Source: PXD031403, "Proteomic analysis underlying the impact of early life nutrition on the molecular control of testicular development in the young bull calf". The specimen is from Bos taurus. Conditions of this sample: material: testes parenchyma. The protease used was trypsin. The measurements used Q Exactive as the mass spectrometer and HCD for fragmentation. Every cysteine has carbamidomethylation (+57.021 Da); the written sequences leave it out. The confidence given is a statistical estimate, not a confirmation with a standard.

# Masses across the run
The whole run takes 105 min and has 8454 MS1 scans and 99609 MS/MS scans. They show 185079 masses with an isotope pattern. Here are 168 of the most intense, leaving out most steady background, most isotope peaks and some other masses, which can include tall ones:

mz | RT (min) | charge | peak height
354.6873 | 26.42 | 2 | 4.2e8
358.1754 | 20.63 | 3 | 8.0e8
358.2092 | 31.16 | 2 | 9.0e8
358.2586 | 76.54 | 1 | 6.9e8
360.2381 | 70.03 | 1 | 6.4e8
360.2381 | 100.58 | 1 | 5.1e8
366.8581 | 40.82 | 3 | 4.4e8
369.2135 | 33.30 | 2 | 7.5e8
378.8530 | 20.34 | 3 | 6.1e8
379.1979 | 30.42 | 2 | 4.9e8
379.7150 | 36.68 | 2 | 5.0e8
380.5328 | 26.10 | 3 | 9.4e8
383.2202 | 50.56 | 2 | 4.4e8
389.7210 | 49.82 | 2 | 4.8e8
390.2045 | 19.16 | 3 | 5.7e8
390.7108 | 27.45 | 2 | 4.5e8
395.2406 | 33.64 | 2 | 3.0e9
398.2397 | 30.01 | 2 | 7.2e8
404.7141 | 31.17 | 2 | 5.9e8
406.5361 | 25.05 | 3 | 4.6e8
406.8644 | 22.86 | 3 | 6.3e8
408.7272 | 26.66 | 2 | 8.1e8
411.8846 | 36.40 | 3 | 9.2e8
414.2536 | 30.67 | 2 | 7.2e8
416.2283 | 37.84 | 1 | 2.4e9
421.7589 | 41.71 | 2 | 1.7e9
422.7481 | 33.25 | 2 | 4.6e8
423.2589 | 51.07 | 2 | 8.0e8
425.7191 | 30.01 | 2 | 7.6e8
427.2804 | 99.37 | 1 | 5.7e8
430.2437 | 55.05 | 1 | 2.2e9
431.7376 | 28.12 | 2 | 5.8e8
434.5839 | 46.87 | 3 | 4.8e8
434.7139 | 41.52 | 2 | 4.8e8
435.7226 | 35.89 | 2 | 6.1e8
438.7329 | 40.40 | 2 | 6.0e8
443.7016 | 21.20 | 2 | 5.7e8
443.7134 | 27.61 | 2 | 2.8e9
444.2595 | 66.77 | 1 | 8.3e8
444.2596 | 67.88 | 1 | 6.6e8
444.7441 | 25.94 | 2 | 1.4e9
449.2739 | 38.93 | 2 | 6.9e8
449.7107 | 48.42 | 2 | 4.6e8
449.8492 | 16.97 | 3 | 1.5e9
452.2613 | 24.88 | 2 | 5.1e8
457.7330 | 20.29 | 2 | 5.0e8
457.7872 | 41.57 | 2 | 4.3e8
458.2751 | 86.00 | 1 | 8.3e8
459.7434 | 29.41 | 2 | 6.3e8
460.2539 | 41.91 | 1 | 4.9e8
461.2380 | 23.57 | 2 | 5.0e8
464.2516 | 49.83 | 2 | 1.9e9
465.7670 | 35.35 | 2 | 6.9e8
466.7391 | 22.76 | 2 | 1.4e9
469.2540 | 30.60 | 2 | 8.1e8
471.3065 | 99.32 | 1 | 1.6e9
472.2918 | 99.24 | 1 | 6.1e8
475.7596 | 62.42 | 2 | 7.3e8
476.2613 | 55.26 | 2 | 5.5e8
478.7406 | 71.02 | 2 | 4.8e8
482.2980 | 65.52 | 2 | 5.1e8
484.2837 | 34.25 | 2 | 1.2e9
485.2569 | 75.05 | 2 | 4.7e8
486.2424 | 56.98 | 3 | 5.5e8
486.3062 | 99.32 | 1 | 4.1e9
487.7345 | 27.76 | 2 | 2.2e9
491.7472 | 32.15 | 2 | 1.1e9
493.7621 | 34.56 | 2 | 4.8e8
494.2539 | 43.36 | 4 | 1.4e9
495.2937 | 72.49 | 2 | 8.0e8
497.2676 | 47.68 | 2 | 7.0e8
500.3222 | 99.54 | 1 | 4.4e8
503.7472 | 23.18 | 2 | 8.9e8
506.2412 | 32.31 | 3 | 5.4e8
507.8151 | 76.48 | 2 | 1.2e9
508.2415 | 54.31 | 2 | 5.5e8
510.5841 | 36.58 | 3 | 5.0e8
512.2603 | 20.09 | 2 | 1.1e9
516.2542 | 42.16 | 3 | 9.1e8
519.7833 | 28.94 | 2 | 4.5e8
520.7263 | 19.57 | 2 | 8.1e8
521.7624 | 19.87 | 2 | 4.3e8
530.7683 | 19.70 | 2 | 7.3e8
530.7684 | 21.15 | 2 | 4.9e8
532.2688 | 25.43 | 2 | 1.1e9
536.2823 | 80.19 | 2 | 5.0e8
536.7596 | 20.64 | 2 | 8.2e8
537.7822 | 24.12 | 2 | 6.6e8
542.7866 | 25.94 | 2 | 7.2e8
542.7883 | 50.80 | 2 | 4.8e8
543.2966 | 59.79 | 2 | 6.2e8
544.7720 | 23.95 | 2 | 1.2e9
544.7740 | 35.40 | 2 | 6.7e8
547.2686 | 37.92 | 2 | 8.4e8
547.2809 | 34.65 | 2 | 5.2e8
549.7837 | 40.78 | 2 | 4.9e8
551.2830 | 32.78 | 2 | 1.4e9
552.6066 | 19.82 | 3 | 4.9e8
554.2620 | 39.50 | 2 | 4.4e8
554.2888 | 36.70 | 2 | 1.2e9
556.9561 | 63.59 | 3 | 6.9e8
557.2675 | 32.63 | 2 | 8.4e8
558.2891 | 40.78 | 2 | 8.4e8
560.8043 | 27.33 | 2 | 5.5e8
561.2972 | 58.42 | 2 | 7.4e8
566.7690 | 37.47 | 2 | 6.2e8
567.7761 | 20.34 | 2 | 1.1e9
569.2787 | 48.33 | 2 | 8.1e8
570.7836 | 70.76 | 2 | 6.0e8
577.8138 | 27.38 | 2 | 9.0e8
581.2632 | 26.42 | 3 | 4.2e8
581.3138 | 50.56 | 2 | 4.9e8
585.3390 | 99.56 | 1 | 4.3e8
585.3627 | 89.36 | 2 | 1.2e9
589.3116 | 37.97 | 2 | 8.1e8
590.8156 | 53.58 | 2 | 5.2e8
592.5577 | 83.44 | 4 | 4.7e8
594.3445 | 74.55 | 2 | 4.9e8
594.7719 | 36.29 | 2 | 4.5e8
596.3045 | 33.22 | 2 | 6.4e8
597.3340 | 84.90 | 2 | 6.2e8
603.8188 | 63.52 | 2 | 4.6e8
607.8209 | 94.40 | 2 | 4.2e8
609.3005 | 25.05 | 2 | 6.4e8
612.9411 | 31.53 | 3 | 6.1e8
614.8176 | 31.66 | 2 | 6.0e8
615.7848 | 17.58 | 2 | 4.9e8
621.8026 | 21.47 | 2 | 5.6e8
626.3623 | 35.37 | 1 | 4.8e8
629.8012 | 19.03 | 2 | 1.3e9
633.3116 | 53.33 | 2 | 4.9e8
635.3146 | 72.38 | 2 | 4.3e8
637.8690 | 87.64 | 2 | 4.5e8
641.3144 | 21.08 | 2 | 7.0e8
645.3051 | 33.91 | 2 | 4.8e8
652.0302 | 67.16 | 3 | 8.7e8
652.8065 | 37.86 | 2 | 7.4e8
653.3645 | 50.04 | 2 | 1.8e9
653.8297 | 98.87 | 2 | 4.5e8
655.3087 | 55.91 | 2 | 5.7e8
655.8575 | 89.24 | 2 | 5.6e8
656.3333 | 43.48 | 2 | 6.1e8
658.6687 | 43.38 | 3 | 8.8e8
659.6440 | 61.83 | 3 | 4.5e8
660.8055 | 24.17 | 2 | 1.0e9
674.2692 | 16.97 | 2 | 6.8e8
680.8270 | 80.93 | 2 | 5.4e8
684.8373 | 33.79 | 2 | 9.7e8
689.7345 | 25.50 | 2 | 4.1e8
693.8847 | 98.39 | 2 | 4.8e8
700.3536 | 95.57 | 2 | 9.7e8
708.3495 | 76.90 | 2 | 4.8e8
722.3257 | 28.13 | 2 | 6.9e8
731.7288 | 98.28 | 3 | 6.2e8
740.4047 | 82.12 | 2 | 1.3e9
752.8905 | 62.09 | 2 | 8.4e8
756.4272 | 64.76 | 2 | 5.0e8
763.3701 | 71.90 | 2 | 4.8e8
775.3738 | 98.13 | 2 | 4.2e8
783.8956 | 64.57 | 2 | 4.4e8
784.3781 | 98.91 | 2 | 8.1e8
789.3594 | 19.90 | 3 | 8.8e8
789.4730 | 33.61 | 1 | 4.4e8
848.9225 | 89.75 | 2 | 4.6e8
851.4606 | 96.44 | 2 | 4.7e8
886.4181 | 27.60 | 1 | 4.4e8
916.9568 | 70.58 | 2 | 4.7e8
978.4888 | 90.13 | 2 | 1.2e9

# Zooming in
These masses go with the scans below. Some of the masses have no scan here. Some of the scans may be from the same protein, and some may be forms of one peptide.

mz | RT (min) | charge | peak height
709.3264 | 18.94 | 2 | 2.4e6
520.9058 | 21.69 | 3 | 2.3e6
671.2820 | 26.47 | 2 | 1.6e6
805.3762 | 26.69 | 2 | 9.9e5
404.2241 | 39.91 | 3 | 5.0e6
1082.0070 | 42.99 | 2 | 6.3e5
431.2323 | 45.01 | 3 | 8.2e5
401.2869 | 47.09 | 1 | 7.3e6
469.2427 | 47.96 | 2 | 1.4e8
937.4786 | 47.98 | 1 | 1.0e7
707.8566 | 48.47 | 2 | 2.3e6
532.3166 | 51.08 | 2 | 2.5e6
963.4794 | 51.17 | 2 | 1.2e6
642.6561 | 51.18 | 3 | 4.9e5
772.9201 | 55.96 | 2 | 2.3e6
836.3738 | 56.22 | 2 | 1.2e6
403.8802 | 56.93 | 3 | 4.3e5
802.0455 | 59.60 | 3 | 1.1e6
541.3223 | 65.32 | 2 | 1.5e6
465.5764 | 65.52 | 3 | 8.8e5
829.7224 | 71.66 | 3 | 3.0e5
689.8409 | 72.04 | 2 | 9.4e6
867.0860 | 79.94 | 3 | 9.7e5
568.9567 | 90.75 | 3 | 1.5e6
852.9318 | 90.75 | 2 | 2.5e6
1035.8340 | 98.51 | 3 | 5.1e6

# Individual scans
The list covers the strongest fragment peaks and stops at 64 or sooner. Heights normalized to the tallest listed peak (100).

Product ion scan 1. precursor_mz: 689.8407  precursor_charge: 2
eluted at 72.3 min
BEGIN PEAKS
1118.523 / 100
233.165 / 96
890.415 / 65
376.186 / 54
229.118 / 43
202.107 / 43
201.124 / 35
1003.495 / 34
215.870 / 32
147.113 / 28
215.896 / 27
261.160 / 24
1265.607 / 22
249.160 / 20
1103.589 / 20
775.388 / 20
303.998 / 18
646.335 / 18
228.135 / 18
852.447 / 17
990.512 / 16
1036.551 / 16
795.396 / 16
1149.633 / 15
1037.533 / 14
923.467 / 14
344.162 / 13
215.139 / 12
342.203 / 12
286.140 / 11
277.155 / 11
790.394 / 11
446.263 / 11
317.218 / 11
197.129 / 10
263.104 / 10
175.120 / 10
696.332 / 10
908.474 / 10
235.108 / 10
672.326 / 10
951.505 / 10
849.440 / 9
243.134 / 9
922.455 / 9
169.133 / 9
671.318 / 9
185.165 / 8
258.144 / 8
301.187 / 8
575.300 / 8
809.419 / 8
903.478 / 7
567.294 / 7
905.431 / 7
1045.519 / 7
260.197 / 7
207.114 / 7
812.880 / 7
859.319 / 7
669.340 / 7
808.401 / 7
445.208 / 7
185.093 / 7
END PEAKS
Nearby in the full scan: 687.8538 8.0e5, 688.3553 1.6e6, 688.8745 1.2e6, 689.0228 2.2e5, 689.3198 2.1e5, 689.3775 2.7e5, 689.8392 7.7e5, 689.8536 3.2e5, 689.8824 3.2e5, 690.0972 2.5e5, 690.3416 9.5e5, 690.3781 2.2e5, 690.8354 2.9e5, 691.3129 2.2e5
Peak labels:
m/z 147.113: y1
m/z 260.197: y2
m/z 317.218: y3
m/z 446.263: y4
m/z 575.300: y5
m/z 646.335: y6
m/z 775.388: y7
m/z 890.415: y8
m/z 1003.495: y9
m/z 1118.523: y10
m/z 261.160: b2
m/z 376.186: b3
m/z 233.165: a2
m/z 201.124: internal-DI-CO
m/z 229.118: internal-DI
m/z 235.108: internal-FD-CO
m/z 263.104: internal-FD
Putative IDs:
#1 IFDIDEAEEGIK (prob. 99%)
Likely interfering peptide: YIISLDQDSVVK [z=2] - b2 277.155, y7 790.394, y8 903.478, y9 990.512, y10 1103.589

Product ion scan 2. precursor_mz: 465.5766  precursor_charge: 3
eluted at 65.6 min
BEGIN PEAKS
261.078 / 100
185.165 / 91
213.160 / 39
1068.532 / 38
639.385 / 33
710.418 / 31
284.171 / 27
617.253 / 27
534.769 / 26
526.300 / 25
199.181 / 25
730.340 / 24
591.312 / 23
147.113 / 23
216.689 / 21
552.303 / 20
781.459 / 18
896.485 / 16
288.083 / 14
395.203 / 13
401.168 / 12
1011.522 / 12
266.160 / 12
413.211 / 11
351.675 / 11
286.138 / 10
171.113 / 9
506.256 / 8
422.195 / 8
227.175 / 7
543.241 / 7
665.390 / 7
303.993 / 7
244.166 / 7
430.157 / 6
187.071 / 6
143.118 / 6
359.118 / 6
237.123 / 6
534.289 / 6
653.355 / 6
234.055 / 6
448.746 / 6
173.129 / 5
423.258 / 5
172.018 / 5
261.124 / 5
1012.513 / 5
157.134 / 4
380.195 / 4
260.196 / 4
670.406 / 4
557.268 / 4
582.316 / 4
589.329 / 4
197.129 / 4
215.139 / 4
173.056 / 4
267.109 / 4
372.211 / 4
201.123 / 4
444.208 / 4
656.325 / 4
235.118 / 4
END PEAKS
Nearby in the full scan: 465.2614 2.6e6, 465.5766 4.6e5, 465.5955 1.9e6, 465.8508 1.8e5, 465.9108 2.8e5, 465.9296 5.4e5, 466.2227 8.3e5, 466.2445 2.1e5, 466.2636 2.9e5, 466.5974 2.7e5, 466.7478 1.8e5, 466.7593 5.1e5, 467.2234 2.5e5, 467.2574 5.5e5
Peak labels:
m/z 147.113: y1
m/z 260.196: y2
m/z 423.258: y3
m/z 552.303: y4
m/z 665.390: y5
m/z 617.253: b5
m/z 730.340: b6
m/z 534.289: y4-H2O
m/z 413.211: b7-H2O(2+)
Putative IDs:
#1 SEREDLIEYLK (prob. 90%)
Likely interfering peptide: VLLGDDAALLEHK [z=3] - b2 213.160, y2 284.171, y4 526.300, y5 639.385, y6 710.418, y7 781.459, y8 896.485, y10 1068.532

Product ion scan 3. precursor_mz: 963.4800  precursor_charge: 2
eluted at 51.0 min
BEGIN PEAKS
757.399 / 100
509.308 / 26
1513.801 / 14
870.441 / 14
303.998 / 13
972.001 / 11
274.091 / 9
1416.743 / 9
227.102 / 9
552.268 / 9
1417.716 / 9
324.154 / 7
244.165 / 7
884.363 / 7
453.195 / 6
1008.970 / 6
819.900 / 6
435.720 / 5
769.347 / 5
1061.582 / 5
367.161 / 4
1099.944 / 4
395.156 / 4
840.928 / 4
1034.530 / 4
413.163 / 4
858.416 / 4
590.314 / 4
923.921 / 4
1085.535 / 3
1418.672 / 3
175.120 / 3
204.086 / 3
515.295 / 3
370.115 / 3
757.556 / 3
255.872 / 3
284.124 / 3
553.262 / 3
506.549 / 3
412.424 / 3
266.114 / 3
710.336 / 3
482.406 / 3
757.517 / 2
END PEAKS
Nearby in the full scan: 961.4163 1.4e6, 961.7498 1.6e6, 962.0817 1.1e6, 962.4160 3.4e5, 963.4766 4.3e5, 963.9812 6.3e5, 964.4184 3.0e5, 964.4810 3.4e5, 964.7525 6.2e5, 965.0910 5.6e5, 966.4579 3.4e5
Peak labels:
m/z 244.165: y2
m/z 509.308: y5
m/z 1061.582: y11
m/z 1416.743: y14
m/z 1513.801: y15
m/z 757.399: y15(2+)
m/z 870.441: y17(2+)
m/z 284.124: b3
m/z 413.163: b4
m/z 266.114: b3-H2O
m/z 395.156: b4-H2O
m/z 227.102: internal-PE
m/z 324.154: internal-PEP
m/z 453.195: internal-EPPE
m/z 552.268: internal-PPEEV
Putative IDs:
#1 EGPEPPEEVPSPATPPAPK (prob. 90%)

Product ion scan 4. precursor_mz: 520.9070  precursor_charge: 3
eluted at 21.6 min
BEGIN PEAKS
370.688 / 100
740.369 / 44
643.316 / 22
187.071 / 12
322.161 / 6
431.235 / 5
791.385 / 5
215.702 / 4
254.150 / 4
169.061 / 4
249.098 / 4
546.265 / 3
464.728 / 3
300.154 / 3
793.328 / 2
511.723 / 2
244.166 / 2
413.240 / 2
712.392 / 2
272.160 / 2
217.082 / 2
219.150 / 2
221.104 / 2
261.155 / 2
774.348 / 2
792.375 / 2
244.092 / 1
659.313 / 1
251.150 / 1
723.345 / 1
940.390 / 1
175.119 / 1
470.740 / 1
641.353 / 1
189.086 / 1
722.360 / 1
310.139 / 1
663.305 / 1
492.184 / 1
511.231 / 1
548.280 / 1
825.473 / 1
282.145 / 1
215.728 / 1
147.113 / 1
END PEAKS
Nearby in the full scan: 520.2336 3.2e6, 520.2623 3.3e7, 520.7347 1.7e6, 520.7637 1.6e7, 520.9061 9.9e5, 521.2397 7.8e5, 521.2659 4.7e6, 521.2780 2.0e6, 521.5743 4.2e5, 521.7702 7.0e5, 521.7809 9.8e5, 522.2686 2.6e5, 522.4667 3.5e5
Peak labels:
m/z 147.113: y1
m/z 244.166: y2
m/z 659.313: y12(2+)
m/z 723.345: y13(2+)
m/z 244.092: b2
Putative IDs:
#1 DQASEGKDEDLEPK (prob. 90%)
Likely interfering peptide: EGIPPDQQR [z=2] - y1 175.119, b2 187.071, b3 300.154, y3 431.235, y4 546.265, y5 643.316, y6 740.369

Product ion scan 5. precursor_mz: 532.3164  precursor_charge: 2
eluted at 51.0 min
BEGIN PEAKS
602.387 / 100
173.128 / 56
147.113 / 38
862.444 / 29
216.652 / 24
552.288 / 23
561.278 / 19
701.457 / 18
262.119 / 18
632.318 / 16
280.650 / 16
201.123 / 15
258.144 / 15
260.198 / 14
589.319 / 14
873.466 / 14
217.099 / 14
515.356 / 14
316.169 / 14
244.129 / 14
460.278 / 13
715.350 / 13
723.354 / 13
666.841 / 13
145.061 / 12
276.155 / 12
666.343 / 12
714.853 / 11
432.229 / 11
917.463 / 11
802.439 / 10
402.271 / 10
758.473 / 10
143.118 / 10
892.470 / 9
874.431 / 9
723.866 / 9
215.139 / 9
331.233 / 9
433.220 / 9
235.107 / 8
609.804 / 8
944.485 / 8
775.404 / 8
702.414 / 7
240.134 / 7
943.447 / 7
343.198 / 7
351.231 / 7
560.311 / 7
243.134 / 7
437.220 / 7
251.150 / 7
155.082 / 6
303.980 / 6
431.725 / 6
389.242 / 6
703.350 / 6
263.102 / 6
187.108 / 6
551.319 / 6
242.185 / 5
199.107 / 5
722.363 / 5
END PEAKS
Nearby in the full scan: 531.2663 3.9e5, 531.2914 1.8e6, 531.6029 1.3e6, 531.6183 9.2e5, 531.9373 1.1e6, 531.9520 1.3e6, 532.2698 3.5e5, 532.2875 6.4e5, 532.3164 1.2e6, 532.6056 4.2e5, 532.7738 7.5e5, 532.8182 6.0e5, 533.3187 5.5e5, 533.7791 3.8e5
Peak labels: none
Putative IDs: no peptide assigned

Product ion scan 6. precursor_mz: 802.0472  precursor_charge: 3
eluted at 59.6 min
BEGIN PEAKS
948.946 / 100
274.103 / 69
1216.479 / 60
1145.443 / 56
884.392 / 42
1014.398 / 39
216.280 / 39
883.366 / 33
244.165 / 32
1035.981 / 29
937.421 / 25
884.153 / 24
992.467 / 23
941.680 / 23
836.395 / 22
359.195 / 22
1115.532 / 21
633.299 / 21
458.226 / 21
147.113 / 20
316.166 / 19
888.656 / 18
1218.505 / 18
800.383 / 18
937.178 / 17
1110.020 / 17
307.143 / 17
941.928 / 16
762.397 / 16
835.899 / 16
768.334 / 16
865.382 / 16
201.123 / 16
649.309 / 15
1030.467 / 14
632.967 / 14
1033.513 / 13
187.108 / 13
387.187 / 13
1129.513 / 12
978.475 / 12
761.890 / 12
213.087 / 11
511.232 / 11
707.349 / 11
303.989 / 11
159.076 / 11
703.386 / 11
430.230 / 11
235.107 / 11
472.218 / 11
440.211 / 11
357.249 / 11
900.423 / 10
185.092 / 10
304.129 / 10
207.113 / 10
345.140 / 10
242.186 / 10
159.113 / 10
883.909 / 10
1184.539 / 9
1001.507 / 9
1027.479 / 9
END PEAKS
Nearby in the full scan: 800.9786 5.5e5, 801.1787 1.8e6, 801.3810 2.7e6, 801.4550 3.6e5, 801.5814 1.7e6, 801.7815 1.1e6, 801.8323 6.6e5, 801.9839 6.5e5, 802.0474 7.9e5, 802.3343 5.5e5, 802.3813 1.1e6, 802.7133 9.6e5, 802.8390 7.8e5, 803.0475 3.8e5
Peak labels:
m/z 649.309: y5
m/z 865.382: y7
m/z 978.475: y8
m/z 1115.532: y9
m/z 707.349: y12(2+)
m/z 800.383: y14(2+)
m/z 835.899: y15(2+)
m/z 900.423: y16(2+)
m/z 948.946: y17(2+)
m/z 992.467: y18(2+)
m/z 1035.981: y19(2+)
m/z 187.108: b2
m/z 316.166: b3-H2O
m/z 159.113: a2
m/z 836.395: y15(2+) M+1
Putative IDs:
#1 VSFSSPEAGEGQIHLTDSCVQR (prob. 99%)

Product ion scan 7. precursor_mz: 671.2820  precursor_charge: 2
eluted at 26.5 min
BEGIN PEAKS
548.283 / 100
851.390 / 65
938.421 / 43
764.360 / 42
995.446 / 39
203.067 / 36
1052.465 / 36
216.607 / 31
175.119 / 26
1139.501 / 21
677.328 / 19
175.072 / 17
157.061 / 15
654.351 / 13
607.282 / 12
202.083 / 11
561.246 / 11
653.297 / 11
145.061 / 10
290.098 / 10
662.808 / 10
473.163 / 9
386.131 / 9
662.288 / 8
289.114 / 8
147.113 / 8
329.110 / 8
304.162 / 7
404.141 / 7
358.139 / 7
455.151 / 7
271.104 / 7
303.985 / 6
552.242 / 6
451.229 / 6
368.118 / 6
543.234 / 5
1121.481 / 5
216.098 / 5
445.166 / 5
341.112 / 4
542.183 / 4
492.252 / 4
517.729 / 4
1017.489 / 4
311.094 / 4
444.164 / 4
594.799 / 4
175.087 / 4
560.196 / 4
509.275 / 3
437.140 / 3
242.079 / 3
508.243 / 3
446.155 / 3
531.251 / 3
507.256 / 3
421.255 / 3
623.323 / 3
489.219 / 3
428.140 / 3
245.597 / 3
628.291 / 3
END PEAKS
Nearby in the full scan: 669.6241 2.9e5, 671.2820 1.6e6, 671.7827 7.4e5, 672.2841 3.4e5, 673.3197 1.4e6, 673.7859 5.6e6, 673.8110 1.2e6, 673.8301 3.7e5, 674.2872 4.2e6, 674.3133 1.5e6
Peak labels:
m/z 175.119: y1
m/z 304.162: y2
m/z 451.229: y3
m/z 548.283: y4
m/z 677.328: y5
m/z 764.360: y6
m/z 851.390: y7
m/z 938.421: y8
m/z 995.446: y9
m/z 1052.465: y10
m/z 1139.501: y11
m/z 203.067: b2
m/z 290.098: b3
m/z 404.141: b5
m/z 531.251: y4-NH3
m/z 489.219: y9-H2O(2+)
m/z 517.729: y10-H2O(2+)
m/z 1121.481: y11-H2O
m/z 561.246: y11-H2O(2+)
m/z 329.110: b4-H2O
m/z 386.131: b5-H2O
m/z 473.163: b6-H2O
m/z 560.196: b7-H2O
m/z 175.072: a2
m/z 145.061: internal-SG
m/z 202.083: internal-SGG
m/z 289.114: internal-SGGS
Putative IDs:
#1 SDSGGSSSEPFER (prob. 99%)

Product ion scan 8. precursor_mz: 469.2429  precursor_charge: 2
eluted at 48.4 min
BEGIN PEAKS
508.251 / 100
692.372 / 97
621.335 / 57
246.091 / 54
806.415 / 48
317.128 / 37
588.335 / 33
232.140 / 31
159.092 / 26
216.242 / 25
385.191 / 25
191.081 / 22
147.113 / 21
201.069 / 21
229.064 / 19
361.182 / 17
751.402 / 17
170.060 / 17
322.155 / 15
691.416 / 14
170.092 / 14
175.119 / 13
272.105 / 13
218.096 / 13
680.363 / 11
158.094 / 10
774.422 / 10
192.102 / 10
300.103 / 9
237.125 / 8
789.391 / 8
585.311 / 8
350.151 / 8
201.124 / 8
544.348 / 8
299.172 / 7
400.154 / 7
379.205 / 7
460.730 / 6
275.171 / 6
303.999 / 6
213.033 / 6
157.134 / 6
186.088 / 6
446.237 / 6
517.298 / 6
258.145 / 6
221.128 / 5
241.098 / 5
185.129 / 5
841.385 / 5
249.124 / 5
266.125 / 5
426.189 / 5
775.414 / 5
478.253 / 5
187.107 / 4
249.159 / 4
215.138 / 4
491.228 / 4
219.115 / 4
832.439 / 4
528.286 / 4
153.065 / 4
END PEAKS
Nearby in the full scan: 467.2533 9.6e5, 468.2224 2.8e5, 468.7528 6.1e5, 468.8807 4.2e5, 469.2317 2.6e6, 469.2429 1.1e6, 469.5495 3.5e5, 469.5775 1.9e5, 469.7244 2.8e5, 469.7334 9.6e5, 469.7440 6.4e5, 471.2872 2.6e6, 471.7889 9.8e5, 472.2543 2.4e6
Peak labels:
m/z 147.113: y1
m/z 275.171: y2
m/z 517.298: y4
m/z 588.335: y5
m/z 774.422: y6
m/z 350.151: b2
m/z 258.145: y2-NH3
m/z 322.155: a2
m/z 460.730: precursor-NH3(2+)
m/z 159.092: W immonium
Putative IDs:
#1 YWALEQK (prob. 90%)
Likely interfering peptide: MNALFEGR [z=2] - y1 175.119, y2 232.140, b2 246.091, b3 317.128, y3 361.182, y4 508.251, y5 621.335, y6 692.372, y7 806.415

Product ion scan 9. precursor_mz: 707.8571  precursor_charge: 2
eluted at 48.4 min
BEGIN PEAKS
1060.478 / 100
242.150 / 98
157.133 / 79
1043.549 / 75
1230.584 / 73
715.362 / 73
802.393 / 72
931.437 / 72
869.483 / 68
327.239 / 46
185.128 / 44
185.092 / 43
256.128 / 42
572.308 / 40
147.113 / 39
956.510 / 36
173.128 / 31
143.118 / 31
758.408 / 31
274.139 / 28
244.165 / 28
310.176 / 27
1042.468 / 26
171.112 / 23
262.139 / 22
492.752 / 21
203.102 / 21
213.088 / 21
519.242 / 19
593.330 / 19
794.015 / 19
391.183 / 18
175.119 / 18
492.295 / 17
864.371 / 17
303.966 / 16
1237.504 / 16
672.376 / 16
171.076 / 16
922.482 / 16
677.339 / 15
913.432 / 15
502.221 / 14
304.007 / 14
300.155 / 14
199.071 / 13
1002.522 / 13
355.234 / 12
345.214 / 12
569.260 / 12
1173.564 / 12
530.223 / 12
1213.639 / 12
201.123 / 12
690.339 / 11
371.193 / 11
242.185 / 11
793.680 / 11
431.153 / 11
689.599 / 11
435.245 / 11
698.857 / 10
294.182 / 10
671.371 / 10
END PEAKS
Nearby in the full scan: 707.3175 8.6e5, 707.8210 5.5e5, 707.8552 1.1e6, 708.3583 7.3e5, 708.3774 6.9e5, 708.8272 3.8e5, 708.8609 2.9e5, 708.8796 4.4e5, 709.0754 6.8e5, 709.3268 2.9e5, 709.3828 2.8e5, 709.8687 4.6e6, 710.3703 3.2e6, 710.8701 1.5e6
Peak labels:
m/z 147.113: y1
m/z 262.139: y2
m/z 391.183: y3
m/z 519.242: y4
m/z 715.362: y6
m/z 802.393: y7
m/z 931.437: y8
m/z 1060.478: y9
m/z 1173.564: y10
m/z 1230.584: y11
m/z 185.128: b2
m/z 242.150: b3
m/z 355.234: b4
m/z 913.432: y8-H2O
m/z 1042.468: y9-H2O
m/z 157.133: a2
m/z 327.239: a4
m/z 698.857: precursor-H2O(2+)
m/z 143.118: internal-LG-CO
m/z 171.112: internal-LG
m/z 185.092: internal-SP
m/z 300.155: internal-GLE
m/z 569.260: internal-PVQED
Putative IDs:
#1 ALGLEESPVQEDK (prob. 99%)
Likely interfering peptide: TTAVSSPLLDQQR [z=2] - y1 175.119, b2 203.102, b3 274.139, y7 869.483, y8 956.510, y9 1043.549

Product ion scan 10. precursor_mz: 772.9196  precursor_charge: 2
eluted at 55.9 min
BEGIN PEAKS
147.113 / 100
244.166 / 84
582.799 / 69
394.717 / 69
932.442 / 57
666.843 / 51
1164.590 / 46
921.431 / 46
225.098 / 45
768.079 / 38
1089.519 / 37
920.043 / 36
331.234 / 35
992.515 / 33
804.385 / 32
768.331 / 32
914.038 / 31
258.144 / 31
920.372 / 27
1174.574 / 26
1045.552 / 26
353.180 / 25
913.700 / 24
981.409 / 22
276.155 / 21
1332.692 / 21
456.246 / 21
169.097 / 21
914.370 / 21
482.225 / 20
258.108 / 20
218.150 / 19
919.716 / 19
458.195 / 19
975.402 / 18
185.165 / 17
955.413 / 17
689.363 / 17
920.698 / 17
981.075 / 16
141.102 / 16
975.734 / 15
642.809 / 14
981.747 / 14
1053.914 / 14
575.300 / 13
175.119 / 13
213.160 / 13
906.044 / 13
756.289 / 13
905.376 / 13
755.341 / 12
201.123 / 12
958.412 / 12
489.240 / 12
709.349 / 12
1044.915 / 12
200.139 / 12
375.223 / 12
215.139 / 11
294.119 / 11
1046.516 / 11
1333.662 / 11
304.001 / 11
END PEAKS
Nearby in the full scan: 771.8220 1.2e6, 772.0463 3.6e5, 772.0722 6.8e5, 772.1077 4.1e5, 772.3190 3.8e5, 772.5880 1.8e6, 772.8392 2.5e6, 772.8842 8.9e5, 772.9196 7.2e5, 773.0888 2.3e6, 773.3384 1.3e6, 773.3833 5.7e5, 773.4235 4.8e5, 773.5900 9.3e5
Peak labels:
m/z 147.113: y1
m/z 244.166: y2
m/z 456.246: y4
m/z 1164.590: y11
m/z 582.799: y11(2+)
m/z 1332.692: y13
m/z 666.843: y13(2+)
m/z 213.160: b2
m/z 185.165: a2
Putative IDs:
#1 VLPAPGQESPIPDPK (prob. 90%)

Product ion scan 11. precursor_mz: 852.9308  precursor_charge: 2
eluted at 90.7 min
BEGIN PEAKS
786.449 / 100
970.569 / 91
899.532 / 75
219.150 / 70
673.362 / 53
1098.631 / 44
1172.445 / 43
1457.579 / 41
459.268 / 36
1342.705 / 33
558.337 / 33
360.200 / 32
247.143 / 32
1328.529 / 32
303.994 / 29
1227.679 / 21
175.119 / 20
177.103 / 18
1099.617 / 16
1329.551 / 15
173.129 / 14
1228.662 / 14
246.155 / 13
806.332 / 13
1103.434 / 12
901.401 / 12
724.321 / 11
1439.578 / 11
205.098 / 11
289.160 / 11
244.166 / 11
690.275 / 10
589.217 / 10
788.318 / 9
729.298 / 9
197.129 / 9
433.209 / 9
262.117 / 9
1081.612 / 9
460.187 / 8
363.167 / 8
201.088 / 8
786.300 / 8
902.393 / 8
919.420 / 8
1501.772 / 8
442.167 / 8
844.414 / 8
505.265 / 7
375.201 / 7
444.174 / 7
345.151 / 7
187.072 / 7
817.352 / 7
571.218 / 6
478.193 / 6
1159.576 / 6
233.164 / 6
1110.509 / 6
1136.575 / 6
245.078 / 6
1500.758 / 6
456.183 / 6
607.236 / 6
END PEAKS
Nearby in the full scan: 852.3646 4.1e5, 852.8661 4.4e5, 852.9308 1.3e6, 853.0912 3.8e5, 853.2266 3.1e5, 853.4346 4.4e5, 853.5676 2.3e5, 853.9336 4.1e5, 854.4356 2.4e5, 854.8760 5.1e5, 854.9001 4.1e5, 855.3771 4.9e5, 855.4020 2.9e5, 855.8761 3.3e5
Peak labels:
m/z 175.119: y1
m/z 289.160: y2
m/z 360.200: y3
m/z 459.268: y4
m/z 558.337: y5
m/z 673.362: y6
m/z 786.449: y7
m/z 899.532: y8
m/z 970.569: y9
m/z 1098.631: y10
m/z 1227.679: y11
m/z 1342.705: y12
m/z 1500.758: y14
m/z 205.098: b2
m/z 262.117: b3
m/z 363.167: b4
m/z 478.193: b5
m/z 607.236: b6
m/z 806.332: b8
m/z 919.420: b9
m/z 1081.612: y10-NH3
m/z 460.187: b5-H2O
m/z 788.318: b8-H2O
m/z 901.401: b9-H2O
m/z 902.393: b9-NH3
m/z 177.103: a2
m/z 844.414: precursor-NH3(2+)
m/z 245.078: internal-DE
m/z 444.174: internal-DEQA
m/z 1501.772: y14 M+1
Putative IDs:
#1 GFGTDEQAIIDVVANR (prob. 99%)

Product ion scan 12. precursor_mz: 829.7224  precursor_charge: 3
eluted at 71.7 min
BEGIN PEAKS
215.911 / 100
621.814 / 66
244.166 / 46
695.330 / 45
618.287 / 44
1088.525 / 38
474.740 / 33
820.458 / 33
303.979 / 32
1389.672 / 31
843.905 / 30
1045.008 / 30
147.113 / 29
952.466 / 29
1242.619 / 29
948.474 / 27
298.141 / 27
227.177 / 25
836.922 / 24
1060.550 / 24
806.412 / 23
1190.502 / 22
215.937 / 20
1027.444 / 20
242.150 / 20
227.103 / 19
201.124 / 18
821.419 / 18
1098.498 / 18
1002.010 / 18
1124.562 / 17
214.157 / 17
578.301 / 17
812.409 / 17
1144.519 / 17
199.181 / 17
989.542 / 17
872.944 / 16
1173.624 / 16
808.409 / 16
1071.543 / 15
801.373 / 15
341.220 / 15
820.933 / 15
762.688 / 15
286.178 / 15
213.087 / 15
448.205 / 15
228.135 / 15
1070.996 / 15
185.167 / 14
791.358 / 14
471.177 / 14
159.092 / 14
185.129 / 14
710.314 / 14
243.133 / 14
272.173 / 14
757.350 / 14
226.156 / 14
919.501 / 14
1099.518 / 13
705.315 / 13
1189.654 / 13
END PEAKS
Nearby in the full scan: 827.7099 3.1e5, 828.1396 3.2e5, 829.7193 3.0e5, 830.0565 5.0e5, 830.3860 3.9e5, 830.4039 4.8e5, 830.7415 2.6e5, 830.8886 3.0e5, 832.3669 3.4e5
Peak labels:
m/z 147.113: y1
m/z 578.301: y5
m/z 806.412: y7
m/z 919.501: y8
m/z 1389.672: y12
m/z 695.330: y12(2+)
m/z 843.905: y15(2+)
m/z 243.133: b2
m/z 801.373: b7
m/z 1098.498: b10
m/z 1070.996: y19-NH3(2+)
Putative IDs:
#1 IESDVQEPAEPEEDLDIM[Oxidation]LGNK (prob. 90%)

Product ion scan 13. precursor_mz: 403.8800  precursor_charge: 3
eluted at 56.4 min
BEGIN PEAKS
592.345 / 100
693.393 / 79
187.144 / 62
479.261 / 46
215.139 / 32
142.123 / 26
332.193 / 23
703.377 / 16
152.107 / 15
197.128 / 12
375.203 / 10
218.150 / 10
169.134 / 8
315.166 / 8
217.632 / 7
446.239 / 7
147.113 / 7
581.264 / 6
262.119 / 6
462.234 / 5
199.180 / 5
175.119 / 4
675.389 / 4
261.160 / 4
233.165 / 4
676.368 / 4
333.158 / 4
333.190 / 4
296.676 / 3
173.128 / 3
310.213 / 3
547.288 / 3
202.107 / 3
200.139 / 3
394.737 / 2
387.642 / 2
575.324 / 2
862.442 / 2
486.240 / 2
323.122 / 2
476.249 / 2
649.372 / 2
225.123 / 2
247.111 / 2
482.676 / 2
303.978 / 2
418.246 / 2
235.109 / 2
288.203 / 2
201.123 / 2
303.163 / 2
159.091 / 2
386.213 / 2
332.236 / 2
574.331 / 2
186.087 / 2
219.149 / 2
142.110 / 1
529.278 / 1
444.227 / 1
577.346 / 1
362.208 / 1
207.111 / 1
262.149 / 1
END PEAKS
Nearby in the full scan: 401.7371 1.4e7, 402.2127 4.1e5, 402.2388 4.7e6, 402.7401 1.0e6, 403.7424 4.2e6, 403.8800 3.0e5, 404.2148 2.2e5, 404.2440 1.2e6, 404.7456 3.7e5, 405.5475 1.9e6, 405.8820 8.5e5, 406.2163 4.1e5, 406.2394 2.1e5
Peak labels: none
Putative IDs: unassigned

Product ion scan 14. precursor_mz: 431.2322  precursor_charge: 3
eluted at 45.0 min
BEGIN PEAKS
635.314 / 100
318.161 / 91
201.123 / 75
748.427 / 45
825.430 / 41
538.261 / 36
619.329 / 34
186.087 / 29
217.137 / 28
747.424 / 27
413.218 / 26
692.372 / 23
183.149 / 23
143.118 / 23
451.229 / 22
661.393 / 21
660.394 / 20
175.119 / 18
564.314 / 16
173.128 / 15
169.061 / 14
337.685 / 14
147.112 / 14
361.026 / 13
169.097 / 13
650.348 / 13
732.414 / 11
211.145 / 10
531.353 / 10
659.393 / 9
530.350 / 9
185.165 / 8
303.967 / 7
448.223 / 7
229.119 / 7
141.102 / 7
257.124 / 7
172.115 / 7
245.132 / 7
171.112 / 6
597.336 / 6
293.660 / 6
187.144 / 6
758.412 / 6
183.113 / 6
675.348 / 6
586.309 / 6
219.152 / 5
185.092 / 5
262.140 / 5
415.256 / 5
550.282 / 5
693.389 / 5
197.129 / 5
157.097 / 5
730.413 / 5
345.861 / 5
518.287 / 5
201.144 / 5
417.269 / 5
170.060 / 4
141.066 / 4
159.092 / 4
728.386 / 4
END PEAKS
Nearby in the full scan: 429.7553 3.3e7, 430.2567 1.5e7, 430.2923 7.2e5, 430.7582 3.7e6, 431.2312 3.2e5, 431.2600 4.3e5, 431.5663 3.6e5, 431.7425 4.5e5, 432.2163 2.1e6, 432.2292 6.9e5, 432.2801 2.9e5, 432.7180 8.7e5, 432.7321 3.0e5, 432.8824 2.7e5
Peak labels:
m/z 147.112: y1
m/z 597.336: y5
m/z 825.430: y7
m/z 413.218: y7(2+)
m/z 518.287: y9(2+)
m/z 345.861: y9(3+)
m/z 186.087: b2
m/z 257.124: b3
m/z 564.314: b6
m/z 169.061: b2-NH3
Putative IDs:
#1 GQAPLPMAHIEK (prob. 99%)

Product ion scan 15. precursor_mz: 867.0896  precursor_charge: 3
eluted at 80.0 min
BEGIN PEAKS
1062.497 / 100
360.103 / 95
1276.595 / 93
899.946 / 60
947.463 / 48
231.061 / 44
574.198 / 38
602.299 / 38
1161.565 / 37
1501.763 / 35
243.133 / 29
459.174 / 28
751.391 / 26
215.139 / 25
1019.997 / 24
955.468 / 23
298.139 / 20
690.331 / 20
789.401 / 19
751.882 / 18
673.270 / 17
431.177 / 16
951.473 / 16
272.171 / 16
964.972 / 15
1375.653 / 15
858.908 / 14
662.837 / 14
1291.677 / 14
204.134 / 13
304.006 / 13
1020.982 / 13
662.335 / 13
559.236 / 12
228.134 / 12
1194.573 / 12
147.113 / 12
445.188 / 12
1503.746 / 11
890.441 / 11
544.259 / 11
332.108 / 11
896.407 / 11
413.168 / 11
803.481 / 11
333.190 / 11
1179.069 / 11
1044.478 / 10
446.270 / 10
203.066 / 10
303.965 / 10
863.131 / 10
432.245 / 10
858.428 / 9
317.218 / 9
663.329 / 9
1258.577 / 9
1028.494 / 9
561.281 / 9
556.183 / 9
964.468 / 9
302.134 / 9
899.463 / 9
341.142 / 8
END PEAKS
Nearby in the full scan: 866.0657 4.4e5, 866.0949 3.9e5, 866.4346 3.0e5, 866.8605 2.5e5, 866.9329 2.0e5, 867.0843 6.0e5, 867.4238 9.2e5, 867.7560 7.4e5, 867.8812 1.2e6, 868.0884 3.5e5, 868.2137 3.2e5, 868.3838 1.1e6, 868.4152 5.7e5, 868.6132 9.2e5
Compared with scan 12, the neutral mass is about 112.10 Da heavier. Shared peaks include that scan's b2 and y1. Moved by the same mass, divided by the ion's charge: that scan's y12 to 1501.763 (y13 here), y12(2+) to 751.391 (y13(2+) here), y15(2+) to 899.946 (y16(2+) here).
Peak labels:
m/z 147.113: y1
m/z 446.270: y4
m/z 803.481: y7
m/z 1501.763: y13
m/z 751.391: y13(2+)
m/z 899.946: y16(2+)
m/z 964.468: y17(2+)
m/z 1028.494: y18(2+)
m/z 1179.069: y21(2+)
m/z 243.133: b2
m/z 445.188: b4
m/z 544.259: b5
m/z 955.468: y17-H2O(2+)
m/z 1019.997: y18-NH3(2+)
m/z 215.139: a2
m/z 298.139: internal-EPA
m/z 302.134: internal-SDV
m/z 332.108: internal-ESD
m/z 431.177: internal-ESDV
m/z 964.972: y17(2+) M+1
Putative IDs:
#1 IESDVQEPAEPEEDLDIMLGNKK (prob. 90%)

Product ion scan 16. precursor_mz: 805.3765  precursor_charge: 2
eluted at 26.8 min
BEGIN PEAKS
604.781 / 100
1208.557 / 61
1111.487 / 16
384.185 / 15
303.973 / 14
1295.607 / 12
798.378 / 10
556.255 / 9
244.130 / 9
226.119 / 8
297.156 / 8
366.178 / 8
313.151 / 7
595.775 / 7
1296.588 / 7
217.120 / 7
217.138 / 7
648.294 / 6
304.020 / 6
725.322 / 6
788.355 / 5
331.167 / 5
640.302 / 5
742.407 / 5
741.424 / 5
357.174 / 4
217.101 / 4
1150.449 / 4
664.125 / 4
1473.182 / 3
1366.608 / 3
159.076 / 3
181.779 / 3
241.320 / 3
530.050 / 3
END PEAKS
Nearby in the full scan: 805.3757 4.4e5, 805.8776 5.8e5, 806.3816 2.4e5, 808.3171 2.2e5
Peak labels:
m/z 640.302: y6
m/z 798.378: y8
m/z 1111.487: y11
m/z 556.255: y11(2+)
m/z 1208.557: y12
m/z 604.781: y12(2+)
m/z 1295.607: y13
m/z 648.294: y13(2+)
m/z 1366.608: y14
m/z 244.130: b3
m/z 595.775: y12-H2O(2+)
m/z 725.322: y15-H2O(2+)
m/z 226.119: b3-H2O
m/z 297.156: b4-H2O
m/z 384.185: b5-H2O
m/z 159.076: internal-AS
m/z 357.174: internal-TASP
Putative IDs:
#1 AATASPPTDGTSGYSAR (prob. 90%)

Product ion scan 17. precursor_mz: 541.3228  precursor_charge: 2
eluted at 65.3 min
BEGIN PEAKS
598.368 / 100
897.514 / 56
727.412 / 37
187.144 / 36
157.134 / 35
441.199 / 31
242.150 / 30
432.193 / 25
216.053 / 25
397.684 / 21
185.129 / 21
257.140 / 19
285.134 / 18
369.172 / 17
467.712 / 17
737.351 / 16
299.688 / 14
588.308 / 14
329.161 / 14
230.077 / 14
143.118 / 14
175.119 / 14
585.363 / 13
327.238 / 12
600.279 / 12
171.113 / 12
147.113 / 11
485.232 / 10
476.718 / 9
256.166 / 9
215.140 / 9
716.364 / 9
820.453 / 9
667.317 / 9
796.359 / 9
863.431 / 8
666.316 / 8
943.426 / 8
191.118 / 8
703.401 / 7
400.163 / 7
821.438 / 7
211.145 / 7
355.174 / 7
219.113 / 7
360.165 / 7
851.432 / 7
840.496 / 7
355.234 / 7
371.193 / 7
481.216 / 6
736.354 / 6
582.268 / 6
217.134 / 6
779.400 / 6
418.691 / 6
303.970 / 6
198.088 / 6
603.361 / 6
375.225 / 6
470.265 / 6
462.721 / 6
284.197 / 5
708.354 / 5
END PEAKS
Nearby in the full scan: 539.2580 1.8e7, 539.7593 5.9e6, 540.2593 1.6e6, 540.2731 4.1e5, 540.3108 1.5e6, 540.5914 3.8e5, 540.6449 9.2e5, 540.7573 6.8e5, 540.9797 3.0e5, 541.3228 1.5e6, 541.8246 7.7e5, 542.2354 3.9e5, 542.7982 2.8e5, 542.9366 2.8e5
Peak labels:
m/z 175.119: y1
m/z 598.368: y6
m/z 299.688: y6(2+)
m/z 727.412: y7
m/z 840.496: y8
m/z 897.514: y9
m/z 185.129: b2
m/z 242.150: b3
m/z 355.234: b4
m/z 157.134: a2
m/z 327.238: a4
m/z 256.166: internal-AAL
m/z 284.197: internal-LGL
Putative IDs:
#1 ALGLEPAALAR (prob. 99%)

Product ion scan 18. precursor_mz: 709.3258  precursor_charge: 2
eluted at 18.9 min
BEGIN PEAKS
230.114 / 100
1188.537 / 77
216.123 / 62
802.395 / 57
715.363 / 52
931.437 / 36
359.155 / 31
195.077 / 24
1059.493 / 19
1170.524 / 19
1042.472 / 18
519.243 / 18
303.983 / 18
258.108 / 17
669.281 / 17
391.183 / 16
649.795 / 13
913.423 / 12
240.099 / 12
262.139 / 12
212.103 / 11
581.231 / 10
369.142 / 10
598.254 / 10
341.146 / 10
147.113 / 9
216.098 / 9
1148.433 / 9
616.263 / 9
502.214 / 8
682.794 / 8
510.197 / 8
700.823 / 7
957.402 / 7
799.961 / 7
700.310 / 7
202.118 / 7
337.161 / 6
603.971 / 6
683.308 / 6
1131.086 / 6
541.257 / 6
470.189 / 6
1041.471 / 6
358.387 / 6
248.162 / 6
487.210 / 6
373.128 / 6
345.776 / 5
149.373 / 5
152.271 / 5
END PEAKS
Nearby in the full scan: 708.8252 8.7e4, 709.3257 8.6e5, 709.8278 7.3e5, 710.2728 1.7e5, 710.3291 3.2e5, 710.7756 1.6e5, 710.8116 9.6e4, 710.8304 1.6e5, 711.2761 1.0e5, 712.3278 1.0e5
Peak labels:
m/z 147.113: y1
m/z 262.139: y2
m/z 391.183: y3
m/z 519.243: y4
m/z 715.363: y6
m/z 802.395: y7
m/z 931.437: y8
m/z 1059.493: y9
m/z 1188.537: y10
m/z 230.114: b2
m/z 359.155: b3
m/z 487.210: b4
m/z 616.263: b5
m/z 502.214: y4-NH3
m/z 913.423: y8-H2O
m/z 1042.472: y9-NH3
m/z 1170.524: y10-H2O
m/z 649.795: y11-H2O(2+)
m/z 212.103: b2-H2O
m/z 341.146: b3-H2O
m/z 470.189: b4-NH3
m/z 202.118: a2
m/z 240.099: internal-QE-H2O
m/z 258.108: internal-QE
Putative IDs:
#1 TQEQESPVQEDK (prob. 99%)

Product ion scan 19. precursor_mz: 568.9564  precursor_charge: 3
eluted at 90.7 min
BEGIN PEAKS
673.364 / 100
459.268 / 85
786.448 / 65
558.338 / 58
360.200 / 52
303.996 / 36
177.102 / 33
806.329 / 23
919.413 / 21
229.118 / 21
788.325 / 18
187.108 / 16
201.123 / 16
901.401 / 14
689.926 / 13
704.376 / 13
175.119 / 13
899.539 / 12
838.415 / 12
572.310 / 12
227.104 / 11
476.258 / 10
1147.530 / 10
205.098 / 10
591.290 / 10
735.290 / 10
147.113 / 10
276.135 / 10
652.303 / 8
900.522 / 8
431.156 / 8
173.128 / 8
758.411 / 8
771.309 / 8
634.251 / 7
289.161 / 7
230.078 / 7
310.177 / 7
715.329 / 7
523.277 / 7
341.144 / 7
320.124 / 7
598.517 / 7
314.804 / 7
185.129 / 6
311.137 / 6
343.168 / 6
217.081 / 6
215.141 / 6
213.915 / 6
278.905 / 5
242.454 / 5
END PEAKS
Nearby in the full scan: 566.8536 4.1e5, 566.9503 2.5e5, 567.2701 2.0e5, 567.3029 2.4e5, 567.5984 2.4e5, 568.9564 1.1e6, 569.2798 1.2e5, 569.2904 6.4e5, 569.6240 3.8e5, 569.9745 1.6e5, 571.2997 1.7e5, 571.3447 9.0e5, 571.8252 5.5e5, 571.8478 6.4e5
Same neutral mass as scan 11, in a different charge state and at about the same time. Recurring here: that scan's y1, y2, y3, y4, y5, y6, y7 and y8.
Peak labels:
m/z 175.119: y1
m/z 289.161: y2
m/z 360.200: y3
m/z 459.268: y4
m/z 558.338: y5
m/z 673.364: y6
m/z 786.448: y7
m/z 899.539: y8
m/z 205.098: b2
m/z 735.290: b7
m/z 806.329: b8
m/z 919.413: b9
m/z 1147.530: b11
m/z 343.168: y3-NH3
m/z 788.325: b8-H2O
m/z 901.401: b9-H2O
m/z 177.102: a2
m/z 185.129: internal-AI
m/z 201.123: internal-ID-CO
m/z 217.081: internal-TD
m/z 229.118: internal-ID
Putative IDs:
#1 GFGTDEQAIIDVVANR (prob. 99%)

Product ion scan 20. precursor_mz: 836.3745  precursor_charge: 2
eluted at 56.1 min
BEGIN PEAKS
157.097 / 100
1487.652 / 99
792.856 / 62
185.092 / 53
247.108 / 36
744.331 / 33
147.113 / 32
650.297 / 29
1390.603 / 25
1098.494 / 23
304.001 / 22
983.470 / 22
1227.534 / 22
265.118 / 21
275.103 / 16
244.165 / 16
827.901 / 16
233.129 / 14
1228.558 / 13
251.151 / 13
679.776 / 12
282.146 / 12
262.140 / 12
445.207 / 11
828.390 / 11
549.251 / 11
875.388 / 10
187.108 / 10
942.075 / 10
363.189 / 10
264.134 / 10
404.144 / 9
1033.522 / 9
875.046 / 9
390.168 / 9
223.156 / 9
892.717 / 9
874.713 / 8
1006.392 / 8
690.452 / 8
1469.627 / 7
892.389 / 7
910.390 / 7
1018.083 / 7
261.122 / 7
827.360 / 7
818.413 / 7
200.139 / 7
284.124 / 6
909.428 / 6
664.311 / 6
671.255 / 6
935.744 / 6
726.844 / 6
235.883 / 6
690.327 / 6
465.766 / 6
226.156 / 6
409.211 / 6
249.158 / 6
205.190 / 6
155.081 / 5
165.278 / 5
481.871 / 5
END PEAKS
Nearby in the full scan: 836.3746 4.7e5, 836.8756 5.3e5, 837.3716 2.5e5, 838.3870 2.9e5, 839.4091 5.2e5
Peak labels:
m/z 147.113: y1
m/z 363.189: y3
m/z 549.251: y5
m/z 650.297: y6
m/z 983.470: y9
m/z 1098.494: y10
m/z 1227.534: y11
m/z 1390.603: y12
m/z 1487.652: y13
m/z 744.331: y13(2+)
m/z 792.856: y14(2+)
m/z 185.092: b2
m/z 282.146: b3
m/z 445.207: b4
m/z 1469.627: y13-H2O
m/z 264.134: b3-H2O
m/z 157.097: a2
m/z 827.360: precursor-H2O(2+)
m/z 187.108: internal-SV
m/z 233.129: internal-PY-CO
m/z 261.122: internal-PY
m/z 390.168: internal-PYE
Putative IDs:
#1 SPPYEDFSVTGESEK (prob. 99%)

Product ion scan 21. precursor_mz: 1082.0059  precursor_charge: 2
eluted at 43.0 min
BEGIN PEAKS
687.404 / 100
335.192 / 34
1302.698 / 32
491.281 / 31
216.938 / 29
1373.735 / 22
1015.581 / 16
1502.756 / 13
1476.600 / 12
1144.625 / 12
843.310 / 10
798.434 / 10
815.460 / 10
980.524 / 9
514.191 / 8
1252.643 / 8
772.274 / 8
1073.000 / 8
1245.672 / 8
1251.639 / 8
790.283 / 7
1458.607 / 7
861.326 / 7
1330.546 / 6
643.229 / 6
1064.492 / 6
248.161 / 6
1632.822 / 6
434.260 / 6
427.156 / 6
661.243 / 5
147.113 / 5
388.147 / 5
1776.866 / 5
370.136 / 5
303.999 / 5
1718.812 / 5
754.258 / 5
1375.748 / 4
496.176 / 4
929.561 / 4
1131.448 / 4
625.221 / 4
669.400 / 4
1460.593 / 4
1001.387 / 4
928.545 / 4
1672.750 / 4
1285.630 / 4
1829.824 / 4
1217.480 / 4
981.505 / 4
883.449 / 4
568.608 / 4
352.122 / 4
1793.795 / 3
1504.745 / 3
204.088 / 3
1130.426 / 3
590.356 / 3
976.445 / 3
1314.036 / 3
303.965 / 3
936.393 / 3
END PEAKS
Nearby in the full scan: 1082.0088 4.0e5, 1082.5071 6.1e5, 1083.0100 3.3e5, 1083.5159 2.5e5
Peak labels:
m/z 147.113: y1
m/z 248.161: y2
m/z 335.192: y3
m/z 434.260: y4
m/z 491.281: y5
m/z 590.356: y6
m/z 687.404: y7
m/z 815.460: y8
m/z 928.545: y9
m/z 1015.581: y10
m/z 1144.625: y11
m/z 1245.672: y12
m/z 1302.698: y13
m/z 1373.735: y14
m/z 1502.756: y15
m/z 388.147: b5
m/z 661.243: b8
m/z 790.283: b9
m/z 861.326: b10
m/z 1476.600: b16
m/z 1672.750: b18
m/z 669.400: y7-H2O
m/z 798.434: y8-NH3
m/z 370.136: b5-H2O
m/z 427.156: b6-H2O
m/z 514.191: b7-H2O
m/z 643.229: b8-H2O
m/z 772.274: b9-H2O
m/z 843.310: b10-H2O
m/z 1001.387: b12-H2O
m/z 1130.426: b13-H2O
m/z 1330.546: b15-H2O
m/z 1458.607: b16-H2O
m/z 1073.000: precursor-H2O(2+)
Putative IDs:
#1 GGSGEGSEEAGTESLQPVGVSTK (prob. 99%)

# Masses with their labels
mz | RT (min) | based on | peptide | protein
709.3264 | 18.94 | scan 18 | TQEQESPVQEDK | MAP1A
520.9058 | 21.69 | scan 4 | DQASEGKDEDLEPK | MAP1A
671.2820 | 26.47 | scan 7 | SDSGGSSSEPFER | PRRC2A
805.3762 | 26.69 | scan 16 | AATASPPTDGTSGYSAR | MAP1A
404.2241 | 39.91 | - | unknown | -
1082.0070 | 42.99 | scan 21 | GGSGEGSEEAGTESLQPVGVSTK | IRGQ
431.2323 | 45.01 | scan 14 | GQAPLPMAHIEK | CC2D1B
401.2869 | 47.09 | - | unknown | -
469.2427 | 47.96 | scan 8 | YWALEQK | MAP1A
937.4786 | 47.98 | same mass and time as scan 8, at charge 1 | YWALEQK | MAP1A
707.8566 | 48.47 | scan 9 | ALGLEESPVQEDK | MAP1A
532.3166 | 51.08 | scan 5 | unknown | -
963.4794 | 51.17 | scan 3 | EGPEPPEEVPSPATPPAPK | PRRC2A
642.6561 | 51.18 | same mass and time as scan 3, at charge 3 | EGPEPPEEVPSPATPPAPK | PRRC2A
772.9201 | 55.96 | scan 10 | VLPAPGQESPIPDPK | MAP1A
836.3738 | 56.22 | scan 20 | SPPYEDFSVTGESEK | MAP1A
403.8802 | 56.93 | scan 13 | unknown | -
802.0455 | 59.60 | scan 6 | VSFSSPEAGEGQIHLTDSCVQR | ISCA2
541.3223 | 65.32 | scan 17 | ALGLEPAALAR | IRGQ
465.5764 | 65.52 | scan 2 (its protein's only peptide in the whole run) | SEREDLIEYLK | CYCT (rests on one peptide)
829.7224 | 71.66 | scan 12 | IESDVQEPAEPEEDLDIM[Oxidation]LGNK | EIF2S2
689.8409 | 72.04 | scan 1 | IFDIDEAEEGIK | EIF2S2
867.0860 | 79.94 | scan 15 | IESDVQEPAEPEEDLDIMLGNKK | EIF2S2
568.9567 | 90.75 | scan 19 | GFGTDEQAIIDVVANR | ANXA7
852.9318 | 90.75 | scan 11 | GFGTDEQAIIDVVANR | ANXA7
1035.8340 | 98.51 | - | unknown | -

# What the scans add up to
- Scans 1, 12 and 15: 3 peptides of Eukaryotic translation initiation factor 2 subunit 2 (EIF2S2, Q5E9D0). These scans cover residues 88-99 and 103-125 of its 333 residues.
- Scans 3 and 7: 2 peptides of Proline rich coiled-coil 2A (PRRC2A, E1BAF6). These scans cover residues 597-615 and 759-771 of its 2166 residues.
- Scans 4, 8, 9, 10, 16, 18 and 20: 7 peptides of Microtubule associated protein 1A (MAP1A, A0A3Q1M9Z4). These scans cover residues 1139-1153, 1492-1508, 1744-1757, 1872-1878, 1902-1913, 1946-1958 and 2133-2147 of its 3122 residues.
- Scans 17 and 21: 2 peptides of Immunity related GTPase Q (IRGQ, A0A3Q1MAH9). These scans cover residues 382-404 and 522-532 of its 626 residues.